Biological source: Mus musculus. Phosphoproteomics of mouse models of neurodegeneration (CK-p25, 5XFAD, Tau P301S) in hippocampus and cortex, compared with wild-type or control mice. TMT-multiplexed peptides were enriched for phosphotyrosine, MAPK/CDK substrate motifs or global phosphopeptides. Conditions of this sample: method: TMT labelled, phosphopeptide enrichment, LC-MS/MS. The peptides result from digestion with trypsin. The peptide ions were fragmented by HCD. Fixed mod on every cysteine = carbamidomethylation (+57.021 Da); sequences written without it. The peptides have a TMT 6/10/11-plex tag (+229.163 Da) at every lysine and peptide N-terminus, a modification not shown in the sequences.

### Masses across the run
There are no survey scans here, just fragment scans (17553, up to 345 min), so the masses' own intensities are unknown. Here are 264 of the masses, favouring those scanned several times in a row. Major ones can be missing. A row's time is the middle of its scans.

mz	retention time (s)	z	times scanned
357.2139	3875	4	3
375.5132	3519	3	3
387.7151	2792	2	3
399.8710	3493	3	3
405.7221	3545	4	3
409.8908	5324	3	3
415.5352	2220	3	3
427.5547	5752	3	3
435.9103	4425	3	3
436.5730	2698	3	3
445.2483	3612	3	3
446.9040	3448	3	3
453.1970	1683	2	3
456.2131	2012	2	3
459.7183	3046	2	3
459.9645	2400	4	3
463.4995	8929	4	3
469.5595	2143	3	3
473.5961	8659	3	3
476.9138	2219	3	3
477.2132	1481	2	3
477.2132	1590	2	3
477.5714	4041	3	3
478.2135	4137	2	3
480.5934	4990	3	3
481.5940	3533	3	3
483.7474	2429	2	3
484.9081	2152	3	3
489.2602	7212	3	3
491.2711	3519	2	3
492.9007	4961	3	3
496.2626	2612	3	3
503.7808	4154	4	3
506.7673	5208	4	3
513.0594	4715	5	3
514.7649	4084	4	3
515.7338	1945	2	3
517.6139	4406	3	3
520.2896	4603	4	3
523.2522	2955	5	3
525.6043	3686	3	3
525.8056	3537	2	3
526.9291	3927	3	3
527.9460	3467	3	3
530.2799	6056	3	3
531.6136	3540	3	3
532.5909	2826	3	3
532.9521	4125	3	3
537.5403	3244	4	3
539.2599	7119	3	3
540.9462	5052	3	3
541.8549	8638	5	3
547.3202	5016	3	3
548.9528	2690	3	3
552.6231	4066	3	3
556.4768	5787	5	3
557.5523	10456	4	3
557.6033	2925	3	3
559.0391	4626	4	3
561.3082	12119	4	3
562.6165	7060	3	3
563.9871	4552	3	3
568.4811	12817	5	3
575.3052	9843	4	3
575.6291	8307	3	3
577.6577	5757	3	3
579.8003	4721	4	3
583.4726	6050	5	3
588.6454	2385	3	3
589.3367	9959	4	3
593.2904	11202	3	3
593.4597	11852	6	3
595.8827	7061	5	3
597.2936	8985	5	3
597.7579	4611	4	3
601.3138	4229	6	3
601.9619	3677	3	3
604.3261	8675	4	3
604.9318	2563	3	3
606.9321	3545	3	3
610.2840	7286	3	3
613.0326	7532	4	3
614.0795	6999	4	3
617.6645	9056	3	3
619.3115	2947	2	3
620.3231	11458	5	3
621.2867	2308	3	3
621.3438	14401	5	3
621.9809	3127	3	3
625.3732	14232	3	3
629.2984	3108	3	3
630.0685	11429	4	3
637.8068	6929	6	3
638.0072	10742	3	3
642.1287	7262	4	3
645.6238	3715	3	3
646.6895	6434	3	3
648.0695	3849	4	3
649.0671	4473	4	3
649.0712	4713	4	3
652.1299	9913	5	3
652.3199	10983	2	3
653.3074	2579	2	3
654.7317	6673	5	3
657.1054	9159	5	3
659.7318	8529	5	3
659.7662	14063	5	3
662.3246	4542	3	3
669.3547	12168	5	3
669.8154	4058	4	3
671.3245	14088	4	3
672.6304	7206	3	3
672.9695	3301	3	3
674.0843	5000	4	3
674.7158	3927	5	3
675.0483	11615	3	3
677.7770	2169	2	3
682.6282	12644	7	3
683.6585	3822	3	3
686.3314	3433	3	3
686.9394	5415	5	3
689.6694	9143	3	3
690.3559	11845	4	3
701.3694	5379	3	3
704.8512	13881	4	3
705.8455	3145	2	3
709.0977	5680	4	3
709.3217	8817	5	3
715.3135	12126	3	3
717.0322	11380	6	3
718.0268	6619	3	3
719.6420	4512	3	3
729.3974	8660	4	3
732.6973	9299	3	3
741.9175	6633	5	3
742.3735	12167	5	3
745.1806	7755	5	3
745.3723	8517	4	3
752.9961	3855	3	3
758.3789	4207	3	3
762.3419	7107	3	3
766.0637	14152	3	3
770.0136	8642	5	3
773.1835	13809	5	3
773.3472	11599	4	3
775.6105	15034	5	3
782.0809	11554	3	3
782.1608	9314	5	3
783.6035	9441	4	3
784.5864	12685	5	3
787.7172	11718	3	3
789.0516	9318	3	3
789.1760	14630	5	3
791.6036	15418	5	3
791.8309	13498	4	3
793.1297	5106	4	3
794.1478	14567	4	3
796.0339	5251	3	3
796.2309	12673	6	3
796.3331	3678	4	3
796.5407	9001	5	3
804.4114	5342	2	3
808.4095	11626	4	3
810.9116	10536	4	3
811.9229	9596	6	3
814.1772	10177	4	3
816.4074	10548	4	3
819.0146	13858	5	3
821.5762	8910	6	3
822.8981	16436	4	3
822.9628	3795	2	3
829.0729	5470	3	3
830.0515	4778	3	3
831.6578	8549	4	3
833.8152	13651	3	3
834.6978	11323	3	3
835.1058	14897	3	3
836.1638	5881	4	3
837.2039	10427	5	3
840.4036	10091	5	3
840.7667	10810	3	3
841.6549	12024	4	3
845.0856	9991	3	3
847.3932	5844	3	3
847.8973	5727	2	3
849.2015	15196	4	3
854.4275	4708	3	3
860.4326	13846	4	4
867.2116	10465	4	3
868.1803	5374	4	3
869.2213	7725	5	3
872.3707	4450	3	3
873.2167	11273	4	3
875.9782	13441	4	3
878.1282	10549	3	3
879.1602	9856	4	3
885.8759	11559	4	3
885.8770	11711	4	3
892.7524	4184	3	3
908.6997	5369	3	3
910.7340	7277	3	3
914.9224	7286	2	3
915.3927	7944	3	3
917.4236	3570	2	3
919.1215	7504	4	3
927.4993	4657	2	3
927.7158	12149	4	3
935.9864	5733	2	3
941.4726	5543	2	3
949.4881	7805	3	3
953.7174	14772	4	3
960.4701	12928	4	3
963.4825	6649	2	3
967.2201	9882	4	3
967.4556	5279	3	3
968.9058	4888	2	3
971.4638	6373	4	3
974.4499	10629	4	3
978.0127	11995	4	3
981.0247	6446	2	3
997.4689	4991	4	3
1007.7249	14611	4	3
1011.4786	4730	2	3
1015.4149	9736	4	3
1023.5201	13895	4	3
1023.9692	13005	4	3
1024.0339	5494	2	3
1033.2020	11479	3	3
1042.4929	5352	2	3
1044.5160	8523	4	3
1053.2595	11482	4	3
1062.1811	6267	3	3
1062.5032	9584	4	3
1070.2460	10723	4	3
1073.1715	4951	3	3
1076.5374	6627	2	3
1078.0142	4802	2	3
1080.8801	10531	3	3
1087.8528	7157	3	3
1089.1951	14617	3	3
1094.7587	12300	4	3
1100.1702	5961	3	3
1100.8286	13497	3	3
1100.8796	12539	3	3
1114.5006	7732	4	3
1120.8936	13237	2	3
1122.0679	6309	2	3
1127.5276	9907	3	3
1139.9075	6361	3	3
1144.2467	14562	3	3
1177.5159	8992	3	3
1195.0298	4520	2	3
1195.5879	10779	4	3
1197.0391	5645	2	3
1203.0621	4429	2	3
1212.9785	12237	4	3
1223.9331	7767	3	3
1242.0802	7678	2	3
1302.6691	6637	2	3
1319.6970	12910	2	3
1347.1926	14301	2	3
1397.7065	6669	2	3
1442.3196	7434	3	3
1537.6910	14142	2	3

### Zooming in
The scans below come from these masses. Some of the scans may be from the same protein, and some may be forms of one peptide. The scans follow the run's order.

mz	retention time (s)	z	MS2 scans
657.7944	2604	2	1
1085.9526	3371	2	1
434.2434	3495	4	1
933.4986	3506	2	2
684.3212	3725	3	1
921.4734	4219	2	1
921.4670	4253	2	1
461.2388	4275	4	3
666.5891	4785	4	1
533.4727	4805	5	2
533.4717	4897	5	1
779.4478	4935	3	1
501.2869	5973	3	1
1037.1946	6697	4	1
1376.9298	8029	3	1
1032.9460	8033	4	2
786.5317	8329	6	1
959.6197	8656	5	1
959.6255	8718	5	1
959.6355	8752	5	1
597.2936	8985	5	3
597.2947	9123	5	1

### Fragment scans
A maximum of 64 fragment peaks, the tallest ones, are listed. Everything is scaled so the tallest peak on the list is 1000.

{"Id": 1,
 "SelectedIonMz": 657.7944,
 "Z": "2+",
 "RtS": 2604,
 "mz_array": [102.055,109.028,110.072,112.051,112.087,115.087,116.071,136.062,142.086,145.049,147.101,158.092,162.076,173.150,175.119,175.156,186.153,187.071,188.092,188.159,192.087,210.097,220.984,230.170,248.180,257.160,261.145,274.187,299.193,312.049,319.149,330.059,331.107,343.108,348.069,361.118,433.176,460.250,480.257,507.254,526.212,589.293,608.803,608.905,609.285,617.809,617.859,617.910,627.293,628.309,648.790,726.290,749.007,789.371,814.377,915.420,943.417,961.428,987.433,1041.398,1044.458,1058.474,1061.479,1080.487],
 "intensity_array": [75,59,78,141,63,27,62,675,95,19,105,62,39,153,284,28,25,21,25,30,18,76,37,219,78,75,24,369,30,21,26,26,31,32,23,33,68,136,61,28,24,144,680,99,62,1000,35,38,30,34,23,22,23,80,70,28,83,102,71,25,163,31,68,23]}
Fragment ions:
102.055  imm E
112.087  imm R-NH3
158.092  y1-NH3
175.119  y1
230.170  tag ion
257.160  y2-NH3
274.187  y2
460.250  y4
526.212  b2
589.293  y5
608.803  p-H3PO4^2
628.309  b4-H3PO4
648.790  p-H2O^2
726.290  b4
789.371  y7
814.377  b6-H3PO4
943.417  b7-H3PO4
1041.398  b7
Assignment: S[Phospho]EAEEGEVR, almost certain, 99%
From: Band 4.1-like protein 1 (Epb41l1, Q9Z2H5)

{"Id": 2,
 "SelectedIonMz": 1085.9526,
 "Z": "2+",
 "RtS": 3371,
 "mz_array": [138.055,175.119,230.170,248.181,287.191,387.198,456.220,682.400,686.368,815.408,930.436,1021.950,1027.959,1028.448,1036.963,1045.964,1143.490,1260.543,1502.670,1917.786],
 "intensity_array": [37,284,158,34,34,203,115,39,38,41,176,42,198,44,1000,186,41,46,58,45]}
Fragment ions:
175.119  y1
230.170  tag ion
287.191  b1
387.198  y3
456.220  y4-H3PO4
686.368  b5
815.408  b6
930.436  b7
1036.963  p-H3PO4^2
1143.490  y11-H3PO4
1260.543  b11
1502.670  b13
Assignment: GPSSQEDESGGLEDS[Phospho]PDR, almost certain, 99%
From: Band 4.1-like protein 1 (Epb41l1, Q9Z2H5)

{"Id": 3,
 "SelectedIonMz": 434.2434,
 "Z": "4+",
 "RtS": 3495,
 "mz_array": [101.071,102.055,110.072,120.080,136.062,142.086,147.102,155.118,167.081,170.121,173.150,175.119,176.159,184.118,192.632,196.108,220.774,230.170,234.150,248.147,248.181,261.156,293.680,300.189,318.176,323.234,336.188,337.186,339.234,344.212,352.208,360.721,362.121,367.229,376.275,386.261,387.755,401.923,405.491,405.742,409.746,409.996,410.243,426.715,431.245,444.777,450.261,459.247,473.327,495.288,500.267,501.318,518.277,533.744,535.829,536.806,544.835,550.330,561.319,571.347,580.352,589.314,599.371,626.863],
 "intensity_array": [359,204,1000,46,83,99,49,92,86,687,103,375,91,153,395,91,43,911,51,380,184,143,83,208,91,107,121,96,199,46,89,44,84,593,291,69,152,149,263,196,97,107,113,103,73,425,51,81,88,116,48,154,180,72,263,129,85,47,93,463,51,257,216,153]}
Fragment ions:
101.071  imm Q
102.055  imm E
110.072  imm H
175.119  y1
184.118  b1^2
230.170  tag ion
248.147  b2^2
318.176  b4-H3PO4^2
323.234  y3^2
339.234  a1
367.229  b1
387.755  y4^2
409.746  p-H3PO4^4
409.996  p-H3PO4^4 13C
444.777  y5^2
495.288  b2
501.318  y6^2
535.829  y7-H3PO4^2
571.347  y8-H3PO4^2
Assignment: HQAS[Phospho]INELKR, almost certain, 99%
From: Band 4.1-like protein 1 (Epb41l1, Q9Z2H5)

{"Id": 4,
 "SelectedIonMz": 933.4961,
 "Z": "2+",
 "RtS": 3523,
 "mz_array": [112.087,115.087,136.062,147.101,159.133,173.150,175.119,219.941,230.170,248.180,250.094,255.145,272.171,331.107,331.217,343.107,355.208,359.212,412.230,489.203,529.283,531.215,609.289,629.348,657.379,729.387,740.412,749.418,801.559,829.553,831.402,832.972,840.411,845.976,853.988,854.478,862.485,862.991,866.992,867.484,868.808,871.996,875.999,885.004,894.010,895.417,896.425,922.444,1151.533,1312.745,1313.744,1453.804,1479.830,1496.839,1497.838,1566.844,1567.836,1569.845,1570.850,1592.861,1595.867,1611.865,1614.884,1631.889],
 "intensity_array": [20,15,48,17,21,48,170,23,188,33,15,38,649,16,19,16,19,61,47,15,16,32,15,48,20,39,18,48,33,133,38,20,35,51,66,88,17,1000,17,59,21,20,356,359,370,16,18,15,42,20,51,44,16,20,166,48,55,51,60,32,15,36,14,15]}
Fragment ions:
112.087  imm R-NH3
175.119  y1
230.170  tag ion
255.145  y2-NH3
272.171  y2
331.217  a1
355.208  y3-H3PO4
359.212  b1
801.559  a3
829.553  b3
1312.745  b7
1496.839  b9-H3PO4
Assignment: ELKPEQETT[Phospho]PR, highly likely, 95%
From: Band 4.1-like protein 1 (Epb41l1, Q9Z2H5)

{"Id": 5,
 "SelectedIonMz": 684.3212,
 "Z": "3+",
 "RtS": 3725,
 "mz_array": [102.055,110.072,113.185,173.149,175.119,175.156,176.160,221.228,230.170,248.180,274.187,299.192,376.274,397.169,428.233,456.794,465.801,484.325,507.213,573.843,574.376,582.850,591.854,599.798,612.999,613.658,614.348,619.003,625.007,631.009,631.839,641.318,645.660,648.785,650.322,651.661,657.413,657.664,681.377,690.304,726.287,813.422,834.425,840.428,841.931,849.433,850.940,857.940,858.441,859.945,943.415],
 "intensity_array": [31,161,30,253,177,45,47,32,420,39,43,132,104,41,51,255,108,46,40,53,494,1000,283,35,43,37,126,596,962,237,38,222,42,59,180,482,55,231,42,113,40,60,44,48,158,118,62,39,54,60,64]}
Fragment ions:
102.055  imm E
230.170  tag ion
376.274  y1
397.169  b1
428.233  b2-H3PO4
456.794  y6-H3PO4^2
574.376  y3
599.798  b9-H3PO4^2
614.348  y9-H3PO4^2
648.785  b9^2
651.661  p-H3PO4^3
657.413  y4-H3PO4
690.304  b10-H3PO4^2
726.287  b4
943.415  b7-H3PO4
Assignment: S[Phospho]EAEEGEVRT[Phospho]PTK, almost certain, 98%
From: Band 4.1-like protein 1 (Epb41l1, Q9Z2H5)

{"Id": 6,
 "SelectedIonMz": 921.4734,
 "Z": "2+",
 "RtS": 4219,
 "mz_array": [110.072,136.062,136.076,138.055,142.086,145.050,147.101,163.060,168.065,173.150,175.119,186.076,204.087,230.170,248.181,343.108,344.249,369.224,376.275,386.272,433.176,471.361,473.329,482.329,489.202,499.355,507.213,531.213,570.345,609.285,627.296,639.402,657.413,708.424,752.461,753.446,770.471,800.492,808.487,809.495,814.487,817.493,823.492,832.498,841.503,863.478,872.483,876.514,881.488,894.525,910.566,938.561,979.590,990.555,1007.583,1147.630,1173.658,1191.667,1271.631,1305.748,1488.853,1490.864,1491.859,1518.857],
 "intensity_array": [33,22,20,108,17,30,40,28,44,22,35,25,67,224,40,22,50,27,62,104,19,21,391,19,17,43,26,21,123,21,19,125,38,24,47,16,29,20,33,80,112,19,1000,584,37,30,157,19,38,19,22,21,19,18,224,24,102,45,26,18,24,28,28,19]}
Fragment ions:
230.170  tag ion
376.275  y1
386.272  b1
471.361  a2
473.329  y2
482.329  b2-NH3
499.355  b2
639.402  y4-H3PO4
752.461  b5-H2O
753.446  b5-NH3
770.471  b5
872.483  p-H3PO4^2
910.566  a7
938.561  b7
1007.583  b8-H3PO4
1271.631  b10-H3PO4
Assignment: RLPSSPAS[Phospho]PS[Phospho]PK, almost certain, 98%
From: Band 4.1-like protein 1 (Epb41l1, Q9Z2H5)

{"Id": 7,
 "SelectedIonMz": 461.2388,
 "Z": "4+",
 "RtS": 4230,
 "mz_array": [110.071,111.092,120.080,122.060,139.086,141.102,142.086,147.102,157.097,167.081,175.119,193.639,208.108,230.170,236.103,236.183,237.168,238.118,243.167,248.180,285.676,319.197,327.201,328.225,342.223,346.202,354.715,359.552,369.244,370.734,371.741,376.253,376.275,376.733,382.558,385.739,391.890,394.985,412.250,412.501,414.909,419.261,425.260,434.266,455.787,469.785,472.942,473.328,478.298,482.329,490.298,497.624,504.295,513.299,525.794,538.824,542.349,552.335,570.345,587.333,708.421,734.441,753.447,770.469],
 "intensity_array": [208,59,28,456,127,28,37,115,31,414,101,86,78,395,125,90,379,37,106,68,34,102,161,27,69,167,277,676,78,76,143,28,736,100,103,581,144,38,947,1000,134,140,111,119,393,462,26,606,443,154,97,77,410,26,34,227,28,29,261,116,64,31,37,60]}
Same neutral mass as scan 6, at another charge and at about the same time. The peaks in common include scan 6's b5, y1 and y2.
Fragment ions:
193.639  b1^2
230.170  tag ion
237.168  y2^2
342.223  b4^2
376.275  y1
376.733  b5-H2O^2
385.739  b5^2
425.260  b6-H2O^2
434.266  b6^2
469.785  b7^2
473.328  y2
482.329  b2-NH3
504.295  b8-H3PO4^2
542.349  y3-H3PO4
753.447  b5-NH3
770.469  b5
Assignment: RLPSSPAS[Phospho]PS[Phospho]PK, almost certain, 99%
From: Band 4.1-like protein 1 (Epb41l1, Q9Z2H5)

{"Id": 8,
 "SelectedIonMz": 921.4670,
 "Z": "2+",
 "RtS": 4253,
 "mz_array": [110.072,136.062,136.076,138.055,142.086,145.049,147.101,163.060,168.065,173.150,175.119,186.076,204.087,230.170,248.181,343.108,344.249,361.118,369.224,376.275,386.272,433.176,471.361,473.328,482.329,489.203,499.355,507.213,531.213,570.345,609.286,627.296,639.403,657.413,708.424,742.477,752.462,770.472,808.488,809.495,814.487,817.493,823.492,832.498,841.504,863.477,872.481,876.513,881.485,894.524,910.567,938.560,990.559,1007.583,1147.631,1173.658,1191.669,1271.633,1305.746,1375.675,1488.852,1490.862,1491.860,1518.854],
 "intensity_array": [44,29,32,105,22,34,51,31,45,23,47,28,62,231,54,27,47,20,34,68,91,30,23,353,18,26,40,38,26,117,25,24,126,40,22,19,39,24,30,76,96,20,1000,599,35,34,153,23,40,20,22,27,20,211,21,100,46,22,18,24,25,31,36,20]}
The same neutral mass as scan 7, at another charge and at about the same time. Recurring here: that scan's b5, y1 and y2.
Fragment ions:
230.170  tag ion
376.275  y1
386.272  b1
471.361  a2
473.328  y2
482.329  b2-NH3
499.355  b2
639.403  y4-H3PO4
742.477  a5
752.462  b5-H2O
770.472  b5
872.481  p-H3PO4^2
910.567  a7
938.560  b7
1007.583  b8-H3PO4
1271.633  b10-H3PO4
Assignment: RLPSSPAS[Phospho]PS[Phospho]PK, highly likely, 90%
From: Band 4.1-like protein 1 (Epb41l1, Q9Z2H5)

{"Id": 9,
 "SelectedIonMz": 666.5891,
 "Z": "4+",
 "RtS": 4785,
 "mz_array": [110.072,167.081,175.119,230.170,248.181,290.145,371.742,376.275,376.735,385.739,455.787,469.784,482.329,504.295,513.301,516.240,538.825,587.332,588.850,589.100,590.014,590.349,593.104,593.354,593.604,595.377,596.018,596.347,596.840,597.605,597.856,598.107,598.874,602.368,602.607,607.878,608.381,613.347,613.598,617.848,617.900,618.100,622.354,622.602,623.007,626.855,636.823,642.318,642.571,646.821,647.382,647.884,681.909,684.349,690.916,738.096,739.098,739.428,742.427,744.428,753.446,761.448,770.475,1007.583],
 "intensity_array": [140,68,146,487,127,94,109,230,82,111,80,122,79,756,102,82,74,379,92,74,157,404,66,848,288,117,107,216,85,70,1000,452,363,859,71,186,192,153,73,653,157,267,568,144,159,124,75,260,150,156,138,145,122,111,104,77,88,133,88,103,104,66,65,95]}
Relative to scan 7, this peptide measures about 821.40 Da heavier. Recurring here: scan 7's b5, b5^2, b7^2 and y1.
Fragment ions:
230.170  tag ion
376.275  y1
376.735  b5-H2O^2
385.739  b5^2
469.784  b7^2
482.329  b2-NH3
504.295  b8-H3PO4^2
598.874  y7-H3PO4^2
602.368  y3
742.427  y5-H3PO4
753.446  b5-NH3
770.475  b5
1007.583  b8-H3PO4
Assignment: RLPSSPAS[Phospho]PS[Phospho]PKGT[Phospho]PEK, highly likely, 90%
From: Band 4.1-like protein 1 (Epb41l1, Q9Z2H5)

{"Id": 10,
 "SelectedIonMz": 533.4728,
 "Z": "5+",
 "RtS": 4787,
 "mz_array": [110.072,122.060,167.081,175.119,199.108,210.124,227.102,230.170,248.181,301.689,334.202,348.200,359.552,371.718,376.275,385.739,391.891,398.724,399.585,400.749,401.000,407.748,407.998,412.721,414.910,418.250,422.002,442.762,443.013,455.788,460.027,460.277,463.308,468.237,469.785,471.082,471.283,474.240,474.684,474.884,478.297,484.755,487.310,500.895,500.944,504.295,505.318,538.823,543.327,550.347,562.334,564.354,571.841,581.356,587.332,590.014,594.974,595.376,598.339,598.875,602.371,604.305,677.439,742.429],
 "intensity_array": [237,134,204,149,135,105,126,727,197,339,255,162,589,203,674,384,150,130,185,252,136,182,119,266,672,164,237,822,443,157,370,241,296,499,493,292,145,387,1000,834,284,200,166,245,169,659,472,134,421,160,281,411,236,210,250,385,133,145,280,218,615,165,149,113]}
The same neutral mass as scan 9, at another charge and at about the same time. Recurring here: scan 9's b5^2, b7^2, y1 and y3.
Fragment ions:
230.170  tag ion
301.689  y3^2
371.718  y5-H3PO4^2
376.275  y1
385.739  b5^2
469.785  b7^2
487.310  y2-H2O
504.295  b8-H3PO4^2
505.318  y2
550.347  y6-H3PO4^2
598.875  y7-H3PO4^2
602.371  y3
742.429  y5-H3PO4
Assignment: RLPSSPAS[Phospho]PS[Phospho]PKGT[Phospho]PEK, almost certain, 98%
From: Band 4.1-like protein 1 (Epb41l1, Q9Z2H5)

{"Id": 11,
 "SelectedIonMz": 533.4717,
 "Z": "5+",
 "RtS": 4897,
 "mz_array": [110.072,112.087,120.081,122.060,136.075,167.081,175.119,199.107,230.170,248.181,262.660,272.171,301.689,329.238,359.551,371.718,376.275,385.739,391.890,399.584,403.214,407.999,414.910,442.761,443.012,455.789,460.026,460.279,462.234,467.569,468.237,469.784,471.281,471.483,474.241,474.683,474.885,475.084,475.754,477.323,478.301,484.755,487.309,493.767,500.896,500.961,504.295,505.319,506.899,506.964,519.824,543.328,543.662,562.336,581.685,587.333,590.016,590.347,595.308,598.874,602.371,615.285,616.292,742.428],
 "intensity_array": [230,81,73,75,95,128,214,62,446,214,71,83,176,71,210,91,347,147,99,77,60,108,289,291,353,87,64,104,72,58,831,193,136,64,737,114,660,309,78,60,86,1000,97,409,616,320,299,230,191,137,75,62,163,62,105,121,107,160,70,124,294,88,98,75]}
The same neutral mass as scan 9, in a different charge state, but 2 min later. Shared peaks include scan 9's b5^2, b7^2, y1 and y3.
Fragment ions:
112.087  imm R-NH3
230.170  tag ion
301.689  y3^2
371.718  y5-H3PO4^2
376.275  y1
385.739  b5^2
469.784  b7^2
487.309  y2-H2O
504.295  b8-H3PO4^2
505.319  y2
598.874  y7-H3PO4^2
602.371  y3
742.428  y5-H3PO4
Assignment: RLPSSPAS[Phospho]PS[Phospho]PKGT[Phospho]PEK, almost certain, 98%
From: Band 4.1-like protein 1 (Epb41l1, Q9Z2H5)

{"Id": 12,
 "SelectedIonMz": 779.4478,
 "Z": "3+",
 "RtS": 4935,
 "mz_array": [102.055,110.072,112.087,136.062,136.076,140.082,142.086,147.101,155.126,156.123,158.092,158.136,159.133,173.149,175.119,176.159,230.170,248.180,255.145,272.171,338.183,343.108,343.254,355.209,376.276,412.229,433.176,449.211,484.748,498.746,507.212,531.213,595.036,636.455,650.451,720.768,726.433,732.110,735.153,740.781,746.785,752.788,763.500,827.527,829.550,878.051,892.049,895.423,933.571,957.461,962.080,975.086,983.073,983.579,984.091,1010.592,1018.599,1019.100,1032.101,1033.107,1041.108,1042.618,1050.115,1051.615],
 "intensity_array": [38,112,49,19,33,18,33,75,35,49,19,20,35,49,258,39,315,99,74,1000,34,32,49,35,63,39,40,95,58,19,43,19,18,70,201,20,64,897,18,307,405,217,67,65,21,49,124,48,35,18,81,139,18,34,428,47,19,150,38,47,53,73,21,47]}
Relative to scan 4, the neutral mass is about 470.34 Da heavier. The peaks in common include scan 4's y1 and y2. Moved by the same mass: scan 4's b1 to 829.550 (b3 here).
Fragment ions:
102.055  imm E
112.087  imm R-NH3
158.092  y1-NH3
175.119  y1
230.170  tag ion
255.145  y2-NH3
272.171  y2
343.254  b1
355.209  y3-H3PO4
650.451  b5^2
746.785  p-H3PO4^3
763.500  b7^2
827.527  b8^2
829.550  b3
892.049  b9^2
933.571  b10-H2O^2
984.091  b11-H3PO4^2
Assignment: IKELKPEQETT[Phospho]PR, highly likely, 90%; IKELKPEQET[Phospho]TPR, less likely, 5%
From: Band 4.1-like protein 1 (Epb41l1, Q9Z2H5)

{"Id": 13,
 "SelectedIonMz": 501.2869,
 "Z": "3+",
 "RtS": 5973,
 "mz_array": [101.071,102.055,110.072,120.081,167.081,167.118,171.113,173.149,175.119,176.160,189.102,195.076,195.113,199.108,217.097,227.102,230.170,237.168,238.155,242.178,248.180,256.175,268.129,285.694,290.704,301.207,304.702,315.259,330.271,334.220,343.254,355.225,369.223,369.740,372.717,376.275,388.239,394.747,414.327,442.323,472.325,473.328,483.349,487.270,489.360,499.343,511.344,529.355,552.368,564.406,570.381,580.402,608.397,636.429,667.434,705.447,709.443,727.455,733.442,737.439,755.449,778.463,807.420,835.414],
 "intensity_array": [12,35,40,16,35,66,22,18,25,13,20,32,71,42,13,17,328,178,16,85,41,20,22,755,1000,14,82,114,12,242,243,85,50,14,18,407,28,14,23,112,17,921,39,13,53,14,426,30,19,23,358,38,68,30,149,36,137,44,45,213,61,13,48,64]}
Fragment ions:
102.055  imm E
167.118  PP-CO internal
195.113  PP internal
199.108  PE-CO internal
227.102  PE internal
230.170  tag ion
237.168  y2^2
285.694  y3^2
315.259  a1
334.220  y4^2
343.254  b1
376.275  y1
414.327  a2
442.323  b2
473.328  y2
511.344  b3-H3PO4
552.368  y3-H2O
570.381  y3
608.397  b4-H3PO4
667.434  y4
737.439  b5-H3PO4
778.463  y5-H2O
807.420  a5
835.414  b5
Assignment: LVS[Phospho]PEPPPK, almost certain, 99%
From: Band 4.1-like protein 1 (Epb41l1, Q9Z2H5)

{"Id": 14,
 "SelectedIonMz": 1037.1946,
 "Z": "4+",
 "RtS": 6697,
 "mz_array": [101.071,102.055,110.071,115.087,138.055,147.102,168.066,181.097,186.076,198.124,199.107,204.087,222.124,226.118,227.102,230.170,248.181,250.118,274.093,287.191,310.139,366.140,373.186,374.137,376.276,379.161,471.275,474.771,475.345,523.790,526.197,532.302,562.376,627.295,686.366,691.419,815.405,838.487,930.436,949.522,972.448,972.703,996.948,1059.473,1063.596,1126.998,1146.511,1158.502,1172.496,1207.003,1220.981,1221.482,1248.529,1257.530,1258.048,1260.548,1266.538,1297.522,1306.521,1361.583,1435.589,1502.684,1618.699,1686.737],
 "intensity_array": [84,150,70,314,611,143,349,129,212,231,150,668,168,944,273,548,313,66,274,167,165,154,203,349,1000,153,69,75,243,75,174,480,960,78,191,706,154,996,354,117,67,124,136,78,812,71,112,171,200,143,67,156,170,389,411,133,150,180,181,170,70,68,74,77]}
Fragment ions:
101.071  imm Q
102.055  imm E
198.124  PQ-CO internal
199.107  PE-CO internal
226.118  PQ internal
227.102  PE internal
230.170  tag ion
287.191  b1
373.186  PQF internal
374.137  PEM[Oxidation] internal
376.276  y1
471.275  b3
474.771  y6-H2O^2
475.345  y2
523.790  y7-NH3^2
532.302  y7^2
562.376  y3
686.366  b5
691.419  y4
815.405  b6
838.487  y5
930.436  b7
949.522  y6-NH3
1059.473  b8
1063.596  y7
1146.511  b9
1220.981  b21^2
1221.482  b21^2 13C
1260.548  b11
1502.684  b13
1686.737  b15-H3PO4
Assignment: GPSSQEDESGGLEDS[Phospho]PDRGACST[Phospho]PEM[Oxidation]PQFESVK picked at isotope +1, more likely than not, 65%; GPSSQEDESGGLEDS[Phospho]PDRGACS[Phospho]TPEM[Oxidation]PQFESVK picked at isotope +1, less likely, 30%; GPSSQEDESGGLEDSPDRGACS[Phospho]T[Phospho]PEM[Oxidation]PQFESVK picked at isotope +1, less likely, 5%
From: Band 4.1-like protein 1 (Epb41l1, Q9Z2H5)

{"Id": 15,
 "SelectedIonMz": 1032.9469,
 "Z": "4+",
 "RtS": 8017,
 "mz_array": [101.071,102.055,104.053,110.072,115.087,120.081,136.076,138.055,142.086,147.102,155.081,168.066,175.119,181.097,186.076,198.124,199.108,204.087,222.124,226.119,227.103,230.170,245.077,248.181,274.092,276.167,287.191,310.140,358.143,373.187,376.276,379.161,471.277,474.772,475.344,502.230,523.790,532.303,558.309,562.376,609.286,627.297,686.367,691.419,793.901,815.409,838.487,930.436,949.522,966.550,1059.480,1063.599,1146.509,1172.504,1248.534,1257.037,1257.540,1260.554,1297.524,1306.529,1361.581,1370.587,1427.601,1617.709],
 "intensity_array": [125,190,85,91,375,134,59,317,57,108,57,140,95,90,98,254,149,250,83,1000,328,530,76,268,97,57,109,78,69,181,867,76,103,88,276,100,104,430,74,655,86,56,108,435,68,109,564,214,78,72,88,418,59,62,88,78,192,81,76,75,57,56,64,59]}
Compared with scan 2, the neutral mass is about 1957.87 Da heavier. The peaks in common include scan 2's b1, b5, b6, b7 and b11.
Fragment ions:
101.071  imm Q
102.055  imm E
104.053  imm M
120.081  imm F
198.124  PQ-CO internal
199.108  PE-CO internal
226.119  PQ internal
227.103  PE internal
230.170  tag ion
245.077  ED internal
287.191  b1
358.143  PEM internal
373.187  PQF internal
376.276  y1
471.277  b3
474.772  y6-H2O^2
475.344  y2
502.230  PQFE internal
523.790  y7-NH3^2
532.303  y7^2
558.309  b4
562.376  y3
686.367  b5
691.419  y4
815.409  b6
838.487  y5
930.436  b7
949.522  y6-NH3
966.550  y6
1059.480  b8
1063.599  y7
1146.509  b9
1260.554  b11
1617.709  b14
Assignment: GPSSQEDESGGLEDS[Phospho]PDRGACST[Phospho]PEMPQFESVK, about even, 55%; GPSSQEDESGGLEDS[Phospho]PDRGACS[Phospho]TPEMPQFESVK, less likely, 25%; GPSSQEDESGGLEDSPDRGACS[Phospho]T[Phospho]PEMPQFESVK, less likely, 15%
From: Band 4.1-like protein 1 (Epb41l1, Q9Z2H5)

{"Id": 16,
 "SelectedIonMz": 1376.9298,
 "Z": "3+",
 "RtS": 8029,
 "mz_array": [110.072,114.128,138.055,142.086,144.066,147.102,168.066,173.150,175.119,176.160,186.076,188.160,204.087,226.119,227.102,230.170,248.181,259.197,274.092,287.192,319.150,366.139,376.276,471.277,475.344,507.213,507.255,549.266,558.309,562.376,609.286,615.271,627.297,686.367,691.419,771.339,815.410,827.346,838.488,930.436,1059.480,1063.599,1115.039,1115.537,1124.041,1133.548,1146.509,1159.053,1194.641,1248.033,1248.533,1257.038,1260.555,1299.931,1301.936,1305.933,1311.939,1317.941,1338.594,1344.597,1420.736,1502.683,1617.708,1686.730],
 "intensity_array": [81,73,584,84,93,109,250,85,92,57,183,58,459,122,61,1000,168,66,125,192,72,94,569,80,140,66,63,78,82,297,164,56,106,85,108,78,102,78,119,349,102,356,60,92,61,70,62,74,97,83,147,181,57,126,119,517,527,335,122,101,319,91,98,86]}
Compared with scan 2, this peptide measures about 1957.88 Da heavier. The peaks in common include that scan's b1, b5, b6, b7, b11 and b13.
Fragment ions:
230.170  tag ion
259.197  a1
287.192  b1
376.276  y1
471.277  b3
475.344  y2
558.309  b4
562.376  y3
686.367  b5
691.419  y4
815.410  b6
838.488  y5
930.436  b7
1059.480  b8
1063.599  y7
1124.041  y18-H3PO4^2
1146.509  b9
1194.641  y8
1260.555  b11
1420.736  y10
1502.683  b13
1617.708  b14
1686.730  b15-H3PO4
Assignment: GPSSQEDESGGLEDS[Phospho]PDRGACST[Phospho]PEMPQFESVK, more likely than not, 70%; GPSSQEDESGGLEDS[Phospho]PDRGACS[Phospho]TPEMPQFESVK, less likely, 30%
From: Band 4.1-like protein 1 (Epb41l1, Q9Z2H5)

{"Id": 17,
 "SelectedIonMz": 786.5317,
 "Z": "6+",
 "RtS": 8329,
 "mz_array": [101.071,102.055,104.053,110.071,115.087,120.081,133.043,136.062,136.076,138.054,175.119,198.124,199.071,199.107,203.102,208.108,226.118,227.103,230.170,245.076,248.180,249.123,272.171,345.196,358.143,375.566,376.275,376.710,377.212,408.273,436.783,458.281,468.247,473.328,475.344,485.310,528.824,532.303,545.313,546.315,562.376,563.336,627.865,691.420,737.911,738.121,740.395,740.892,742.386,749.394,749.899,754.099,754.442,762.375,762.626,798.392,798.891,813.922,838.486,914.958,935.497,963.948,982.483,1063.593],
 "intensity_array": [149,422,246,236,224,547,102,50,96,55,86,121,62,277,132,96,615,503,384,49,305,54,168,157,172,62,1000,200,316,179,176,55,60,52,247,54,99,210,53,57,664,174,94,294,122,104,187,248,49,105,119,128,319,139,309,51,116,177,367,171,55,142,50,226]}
Fragment ions:
101.071  imm Q
102.055  imm E
104.053  imm M
120.081  imm F
133.043  imm C(cam)
198.124  PQ-CO internal
199.107  TP internal
226.118  PQ internal
227.103  PE internal
230.170  tag ion
245.076  ED internal
345.196  b1
358.143  PEM internal
376.275  y1
408.273  b3^2
436.783  b4^2
458.281  b2
475.344  y2
485.310  b5^2
528.824  b6^2
532.303  y7^2
562.376  y3
563.336  b7-H3PO4^2
691.420  y4
749.394  b10-H3PO4^2
749.899  b10-H3PO4^2 13C
798.392  b10^2
813.922  b11-H3PO4^2
838.486  y5
1063.593  y7
Assignment: DLKGPSS[Phospho]QEDESGGLEDS[Phospho]PDRGACSTPEMPQFESVK, less likely, 35%; DLKGPSS[Phospho]QEDESGGLEDSPDRGACST[Phospho]PEMPQFESVK, less likely, 25%; DLKGPSS[Phospho]QEDESGGLEDSPDRGACS[Phospho]TPEMPQFESVK, less likely, 10%; DLKGPSS[Phospho]QEDES[Phospho]GGLEDSPDRGACSTPEMPQFESVK, less likely, 5%; none of these, less likely, 25%
From: Band 4.1-like protein 1 (Epb41l1, Q9Z2H5), if the peptide is right

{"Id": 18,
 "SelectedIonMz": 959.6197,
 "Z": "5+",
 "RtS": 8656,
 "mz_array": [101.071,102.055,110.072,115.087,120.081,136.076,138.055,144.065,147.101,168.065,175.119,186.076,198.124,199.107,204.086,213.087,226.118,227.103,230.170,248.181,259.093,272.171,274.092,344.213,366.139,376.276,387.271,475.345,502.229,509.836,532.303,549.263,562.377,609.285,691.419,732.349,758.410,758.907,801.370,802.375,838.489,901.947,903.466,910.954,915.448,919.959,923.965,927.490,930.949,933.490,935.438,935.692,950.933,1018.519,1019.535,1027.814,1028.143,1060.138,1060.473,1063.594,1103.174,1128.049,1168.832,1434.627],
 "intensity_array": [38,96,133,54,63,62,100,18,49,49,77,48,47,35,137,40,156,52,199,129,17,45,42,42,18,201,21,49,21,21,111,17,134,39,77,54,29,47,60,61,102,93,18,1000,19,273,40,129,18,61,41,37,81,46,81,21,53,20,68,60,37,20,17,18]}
Fragment ions:
101.071  imm Q
102.055  imm E
120.081  imm F
230.170  tag ion
376.276  y1
475.345  y2
532.303  y7^2
562.377  y3
691.419  y4
758.410  b10^2
758.907  b10^2 13C
801.370  y11^2
838.489  y5
1063.594  y7
Assignment: DLKGPSSQEDESGGLEDS[Phospho]PDRGACS[Phospho]T[Phospho]PEMPQFESVK, less likely, 15%; DLKGPSSQEDES[Phospho]GGLEDS[Phospho]PDRGACST[Phospho]PEMPQFESVK, less likely, 15%; DLKGPSSQEDES[Phospho]GGLEDS[Phospho]PDRGACS[Phospho]TPEMPQFESVK, less likely, 5%; none of these, more likely than not, 65%
From: Band 4.1-like protein 1 (Epb41l1, Q9Z2H5), if the peptide is right

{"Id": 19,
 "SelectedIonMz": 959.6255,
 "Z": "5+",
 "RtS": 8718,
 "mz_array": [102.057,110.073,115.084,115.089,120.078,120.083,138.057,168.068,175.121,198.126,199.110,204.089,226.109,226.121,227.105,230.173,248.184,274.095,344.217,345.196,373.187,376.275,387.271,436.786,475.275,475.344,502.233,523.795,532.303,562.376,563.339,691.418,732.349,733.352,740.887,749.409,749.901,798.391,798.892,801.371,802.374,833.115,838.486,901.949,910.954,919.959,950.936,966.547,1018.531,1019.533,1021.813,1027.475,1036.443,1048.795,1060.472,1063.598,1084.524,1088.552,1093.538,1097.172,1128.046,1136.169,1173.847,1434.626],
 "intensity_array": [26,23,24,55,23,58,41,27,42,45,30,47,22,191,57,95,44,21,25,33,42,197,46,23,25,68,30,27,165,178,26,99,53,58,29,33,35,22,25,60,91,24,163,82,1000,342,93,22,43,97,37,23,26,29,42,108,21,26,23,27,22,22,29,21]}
Fragment ions:
120.083  imm F
345.196  b1
373.187  PQF internal
376.275  y1
436.786  b4^2
475.344  y2
502.233  PQFE internal
523.795  y7-NH3^2
532.303  y7^2
562.376  y3
563.339  b7-H3PO4^2
691.418  y4
798.391  b10^2
798.892  b10^2 13C
801.371  y11^2
838.486  y5
966.547  y6
1063.598  y7
Assignment: DLKGPSS[Phospho]QEDESGGLEDS[Phospho]PDRGACST[Phospho]PEMPQFESVK, less likely, 20%; DLKGPS[Phospho]SQEDESGGLEDS[Phospho]PDRGACST[Phospho]PEMPQFESVK, less likely, 15%; DLKGPSS[Phospho]QEDES[Phospho]GGLEDS[Phospho]PDRGACSTPEMPQFESVK, less likely, 10%; DLKGPSS[Phospho]QEDESGGLEDS[Phospho]PDRGACS[Phospho]TPEMPQFESVK, less likely, 10%; none of these, about even, 45%
From: Band 4.1-like protein 1 (Epb41l1, Q9Z2H5), if the peptide is right

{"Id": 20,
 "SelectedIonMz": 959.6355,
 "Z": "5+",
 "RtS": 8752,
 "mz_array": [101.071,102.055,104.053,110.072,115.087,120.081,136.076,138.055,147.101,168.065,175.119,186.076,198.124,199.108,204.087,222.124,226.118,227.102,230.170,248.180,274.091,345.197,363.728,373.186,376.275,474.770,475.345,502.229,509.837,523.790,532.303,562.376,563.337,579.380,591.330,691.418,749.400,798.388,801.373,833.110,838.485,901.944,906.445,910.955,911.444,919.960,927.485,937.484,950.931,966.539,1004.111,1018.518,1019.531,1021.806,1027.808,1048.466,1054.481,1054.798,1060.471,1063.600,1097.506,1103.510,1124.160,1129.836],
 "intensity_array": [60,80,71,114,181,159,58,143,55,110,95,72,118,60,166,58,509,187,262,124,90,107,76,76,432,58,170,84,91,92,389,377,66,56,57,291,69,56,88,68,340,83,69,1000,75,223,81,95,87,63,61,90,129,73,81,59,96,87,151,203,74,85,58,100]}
Fragment ions:
101.071  imm Q
102.055  imm E
104.053  imm M
120.081  imm F
230.170  tag ion
345.197  b1
373.186  PQF internal
376.275  y1
474.770  y6-H2O^2
475.345  y2
502.229  PQFE internal
523.790  y7-NH3^2
532.303  y7^2
562.376  y3
563.337  b7-H3PO4^2
691.418  y4
749.400  b10-H3PO4^2
798.388  b10^2
801.373  y11^2
838.485  y5
911.444  y14-H3PO4^2
966.539  y6
1063.600  y7
Assignment: DLKGPSS[Phospho]QEDESGGLEDS[Phospho]PDRGACST[Phospho]PEMPQFESVK, less likely, 20%; DLKGPS[Phospho]SQEDESGGLEDS[Phospho]PDRGACST[Phospho]PEMPQFESVK, less likely, 15%; DLKGPSS[Phospho]QEDESGGLEDS[Phospho]PDRGACS[Phospho]TPEMPQFESVK, less likely, 10%; DLKGPSS[Phospho]QEDES[Phospho]GGLEDS[Phospho]PDRGACSTPEMPQFESVK, less likely, 5%; none of these, about even, 50%
From: Band 4.1-like protein 1 (Epb41l1, Q9Z2H5), if the peptide is right

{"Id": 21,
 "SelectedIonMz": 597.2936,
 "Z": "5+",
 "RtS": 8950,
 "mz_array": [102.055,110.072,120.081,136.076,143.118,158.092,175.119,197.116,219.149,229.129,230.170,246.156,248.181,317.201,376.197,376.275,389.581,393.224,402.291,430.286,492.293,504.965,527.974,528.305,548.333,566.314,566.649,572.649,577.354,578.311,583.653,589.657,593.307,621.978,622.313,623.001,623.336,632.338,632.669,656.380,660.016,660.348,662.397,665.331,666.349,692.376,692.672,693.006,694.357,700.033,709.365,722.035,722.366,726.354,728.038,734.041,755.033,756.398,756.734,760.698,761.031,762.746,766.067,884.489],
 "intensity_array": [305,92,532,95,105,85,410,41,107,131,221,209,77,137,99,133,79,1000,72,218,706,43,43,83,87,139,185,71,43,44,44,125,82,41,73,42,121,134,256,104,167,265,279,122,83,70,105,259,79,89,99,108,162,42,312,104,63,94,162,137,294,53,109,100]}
Fragment ions:
102.055  imm E
120.081  imm F
158.092  y1-NH3
175.119  y1
197.116  y3^2
229.129  y2-NH3
230.170  tag ion
246.156  y2
317.201  b1
376.197  y3-NH3
393.224  y3
402.291  a2
430.286  b2
492.293  y4
504.965  b9^3
578.311  b8^2
656.380  b4
662.397  y6
884.489  b6
Assignment: SLPELDRDKSDS[Phospho]ET[Phospho]EGLVFAR, about even, 50%; SLPELDRDKS[Phospho]DS[Phospho]ETEGLVFAR, less likely, 30%; SLPELDRDKS[Phospho]DSET[Phospho]EGLVFAR, less likely, 20%
From: a variant or close relative of Band 4.1-like protein 1 (Epb41l1, Q9Z2H5)

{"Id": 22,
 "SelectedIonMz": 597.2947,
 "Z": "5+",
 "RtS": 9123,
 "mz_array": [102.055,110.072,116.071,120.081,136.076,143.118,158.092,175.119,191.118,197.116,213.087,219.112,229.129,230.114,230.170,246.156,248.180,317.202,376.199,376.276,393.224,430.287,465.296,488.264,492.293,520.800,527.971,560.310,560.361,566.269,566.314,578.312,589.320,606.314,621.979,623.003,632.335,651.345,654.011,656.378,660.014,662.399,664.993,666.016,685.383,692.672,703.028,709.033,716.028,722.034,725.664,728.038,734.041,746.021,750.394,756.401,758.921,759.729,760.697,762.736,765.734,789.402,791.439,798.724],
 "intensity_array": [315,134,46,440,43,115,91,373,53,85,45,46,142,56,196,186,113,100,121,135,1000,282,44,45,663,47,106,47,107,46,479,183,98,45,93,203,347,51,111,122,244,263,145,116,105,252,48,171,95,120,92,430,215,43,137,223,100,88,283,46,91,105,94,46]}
Fragment ions:
102.055  imm E
120.081  imm F
158.092  y1-NH3
175.119  y1
197.116  y3^2
229.129  y2-NH3
230.170  tag ion
246.156  y2
317.202  b1
376.199  y3-NH3
393.224  y3
430.287  b2
492.293  y4
520.800  b7^2
578.312  b8^2
656.378  b4
662.399  y6
791.439  y7
Assignment: SLPELDRDKSDS[Phospho]ET[Phospho]EGLVFAR, about even, 50%; SLPELDRDKS[Phospho]DS[Phospho]ETEGLVFAR, less likely, 25%; SLPELDRDKS[Phospho]DSET[Phospho]EGLVFAR, less likely, 20%
From: a variant or close relative of Band 4.1-like protein 1 (Epb41l1, Q9Z2H5)

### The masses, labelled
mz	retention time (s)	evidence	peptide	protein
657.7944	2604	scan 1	S[Phospho]EAEEGEVR	Epb41l1
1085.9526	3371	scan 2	GPSSQEDESGGLEDS[Phospho]PDR	Epb41l1
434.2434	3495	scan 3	HQAS[Phospho]INELKR	Epb41l1
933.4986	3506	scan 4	ELKPEQETT[Phospho]PR	Epb41l1
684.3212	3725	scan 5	S[Phospho]EAEEGEVRT[Phospho]PTK	Epb41l1
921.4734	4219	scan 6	RLPSSPAS[Phospho]PS[Phospho]PK	Epb41l1
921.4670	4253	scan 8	RLPSSPAS[Phospho]PS[Phospho]PK	Epb41l1
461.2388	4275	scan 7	RLPSSPAS[Phospho]PS[Phospho]PK	Epb41l1
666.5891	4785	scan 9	RLPSSPAS[Phospho]PS[Phospho]PKGT[Phospho]PEK	Epb41l1
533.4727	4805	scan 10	RLPSSPAS[Phospho]PS[Phospho]PKGT[Phospho]PEK	Epb41l1
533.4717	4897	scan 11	RLPSSPAS[Phospho]PS[Phospho]PKGT[Phospho]PEK	Epb41l1
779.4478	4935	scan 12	IKELKPEQETT[Phospho]PR (site uncertain)	Epb41l1
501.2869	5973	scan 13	LVS[Phospho]PEPPPK	Epb41l1
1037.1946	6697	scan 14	GPSSQEDESGGLEDS[Phospho]PDRGACST[Phospho]PEM[Oxidation]PQFESVK picked at isotope +1 (site uncertain)	Epb41l1
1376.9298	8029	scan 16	GPSSQEDESGGLEDS[Phospho]PDRGACST[Phospho]PEMPQFESVK (site uncertain)	Epb41l1
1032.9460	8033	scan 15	GPSSQEDESGGLEDS[Phospho]PDRGACST[Phospho]PEMPQFESVK (site uncertain)	Epb41l1
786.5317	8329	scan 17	DLKGPSS[Phospho]QEDESGGLEDS[Phospho]PDRGACSTPEMPQFESVK (only a guess)	Epb41l1, if the peptide is right
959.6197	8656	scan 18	DLKGPSSQEDESGGLEDS[Phospho]PDRGACS[Phospho]T[Phospho]PEMPQFESVK (only a guess)	Epb41l1, if the peptide is right
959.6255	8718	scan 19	DLKGPSS[Phospho]QEDESGGLEDS[Phospho]PDRGACST[Phospho]PEMPQFESVK (only a guess)	Epb41l1, if the peptide is right
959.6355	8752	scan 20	DLKGPSS[Phospho]QEDESGGLEDS[Phospho]PDRGACST[Phospho]PEMPQFESVK (only a guess)	Epb41l1, if the peptide is right
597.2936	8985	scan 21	SLPELDRDKSDS[Phospho]ET[Phospho]EGLVFAR (site uncertain)	a variant or close relative of Epb41l1
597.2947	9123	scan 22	SLPELDRDKSDS[Phospho]ET[Phospho]EGLVFAR (site uncertain)	a variant or close relative of Epb41l1

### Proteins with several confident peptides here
- Scans 1, 2, 3, 4, 5, 6, 7, 8, 9, 10, 11, 12, 13, 14, 15, 16, 21 and 22: 11 peptides of Band 4.1-like protein 1 (Epb41l1, Q9Z2H5) or of its close relatives. Scans 17, 18, 19 and 20 may belong here too.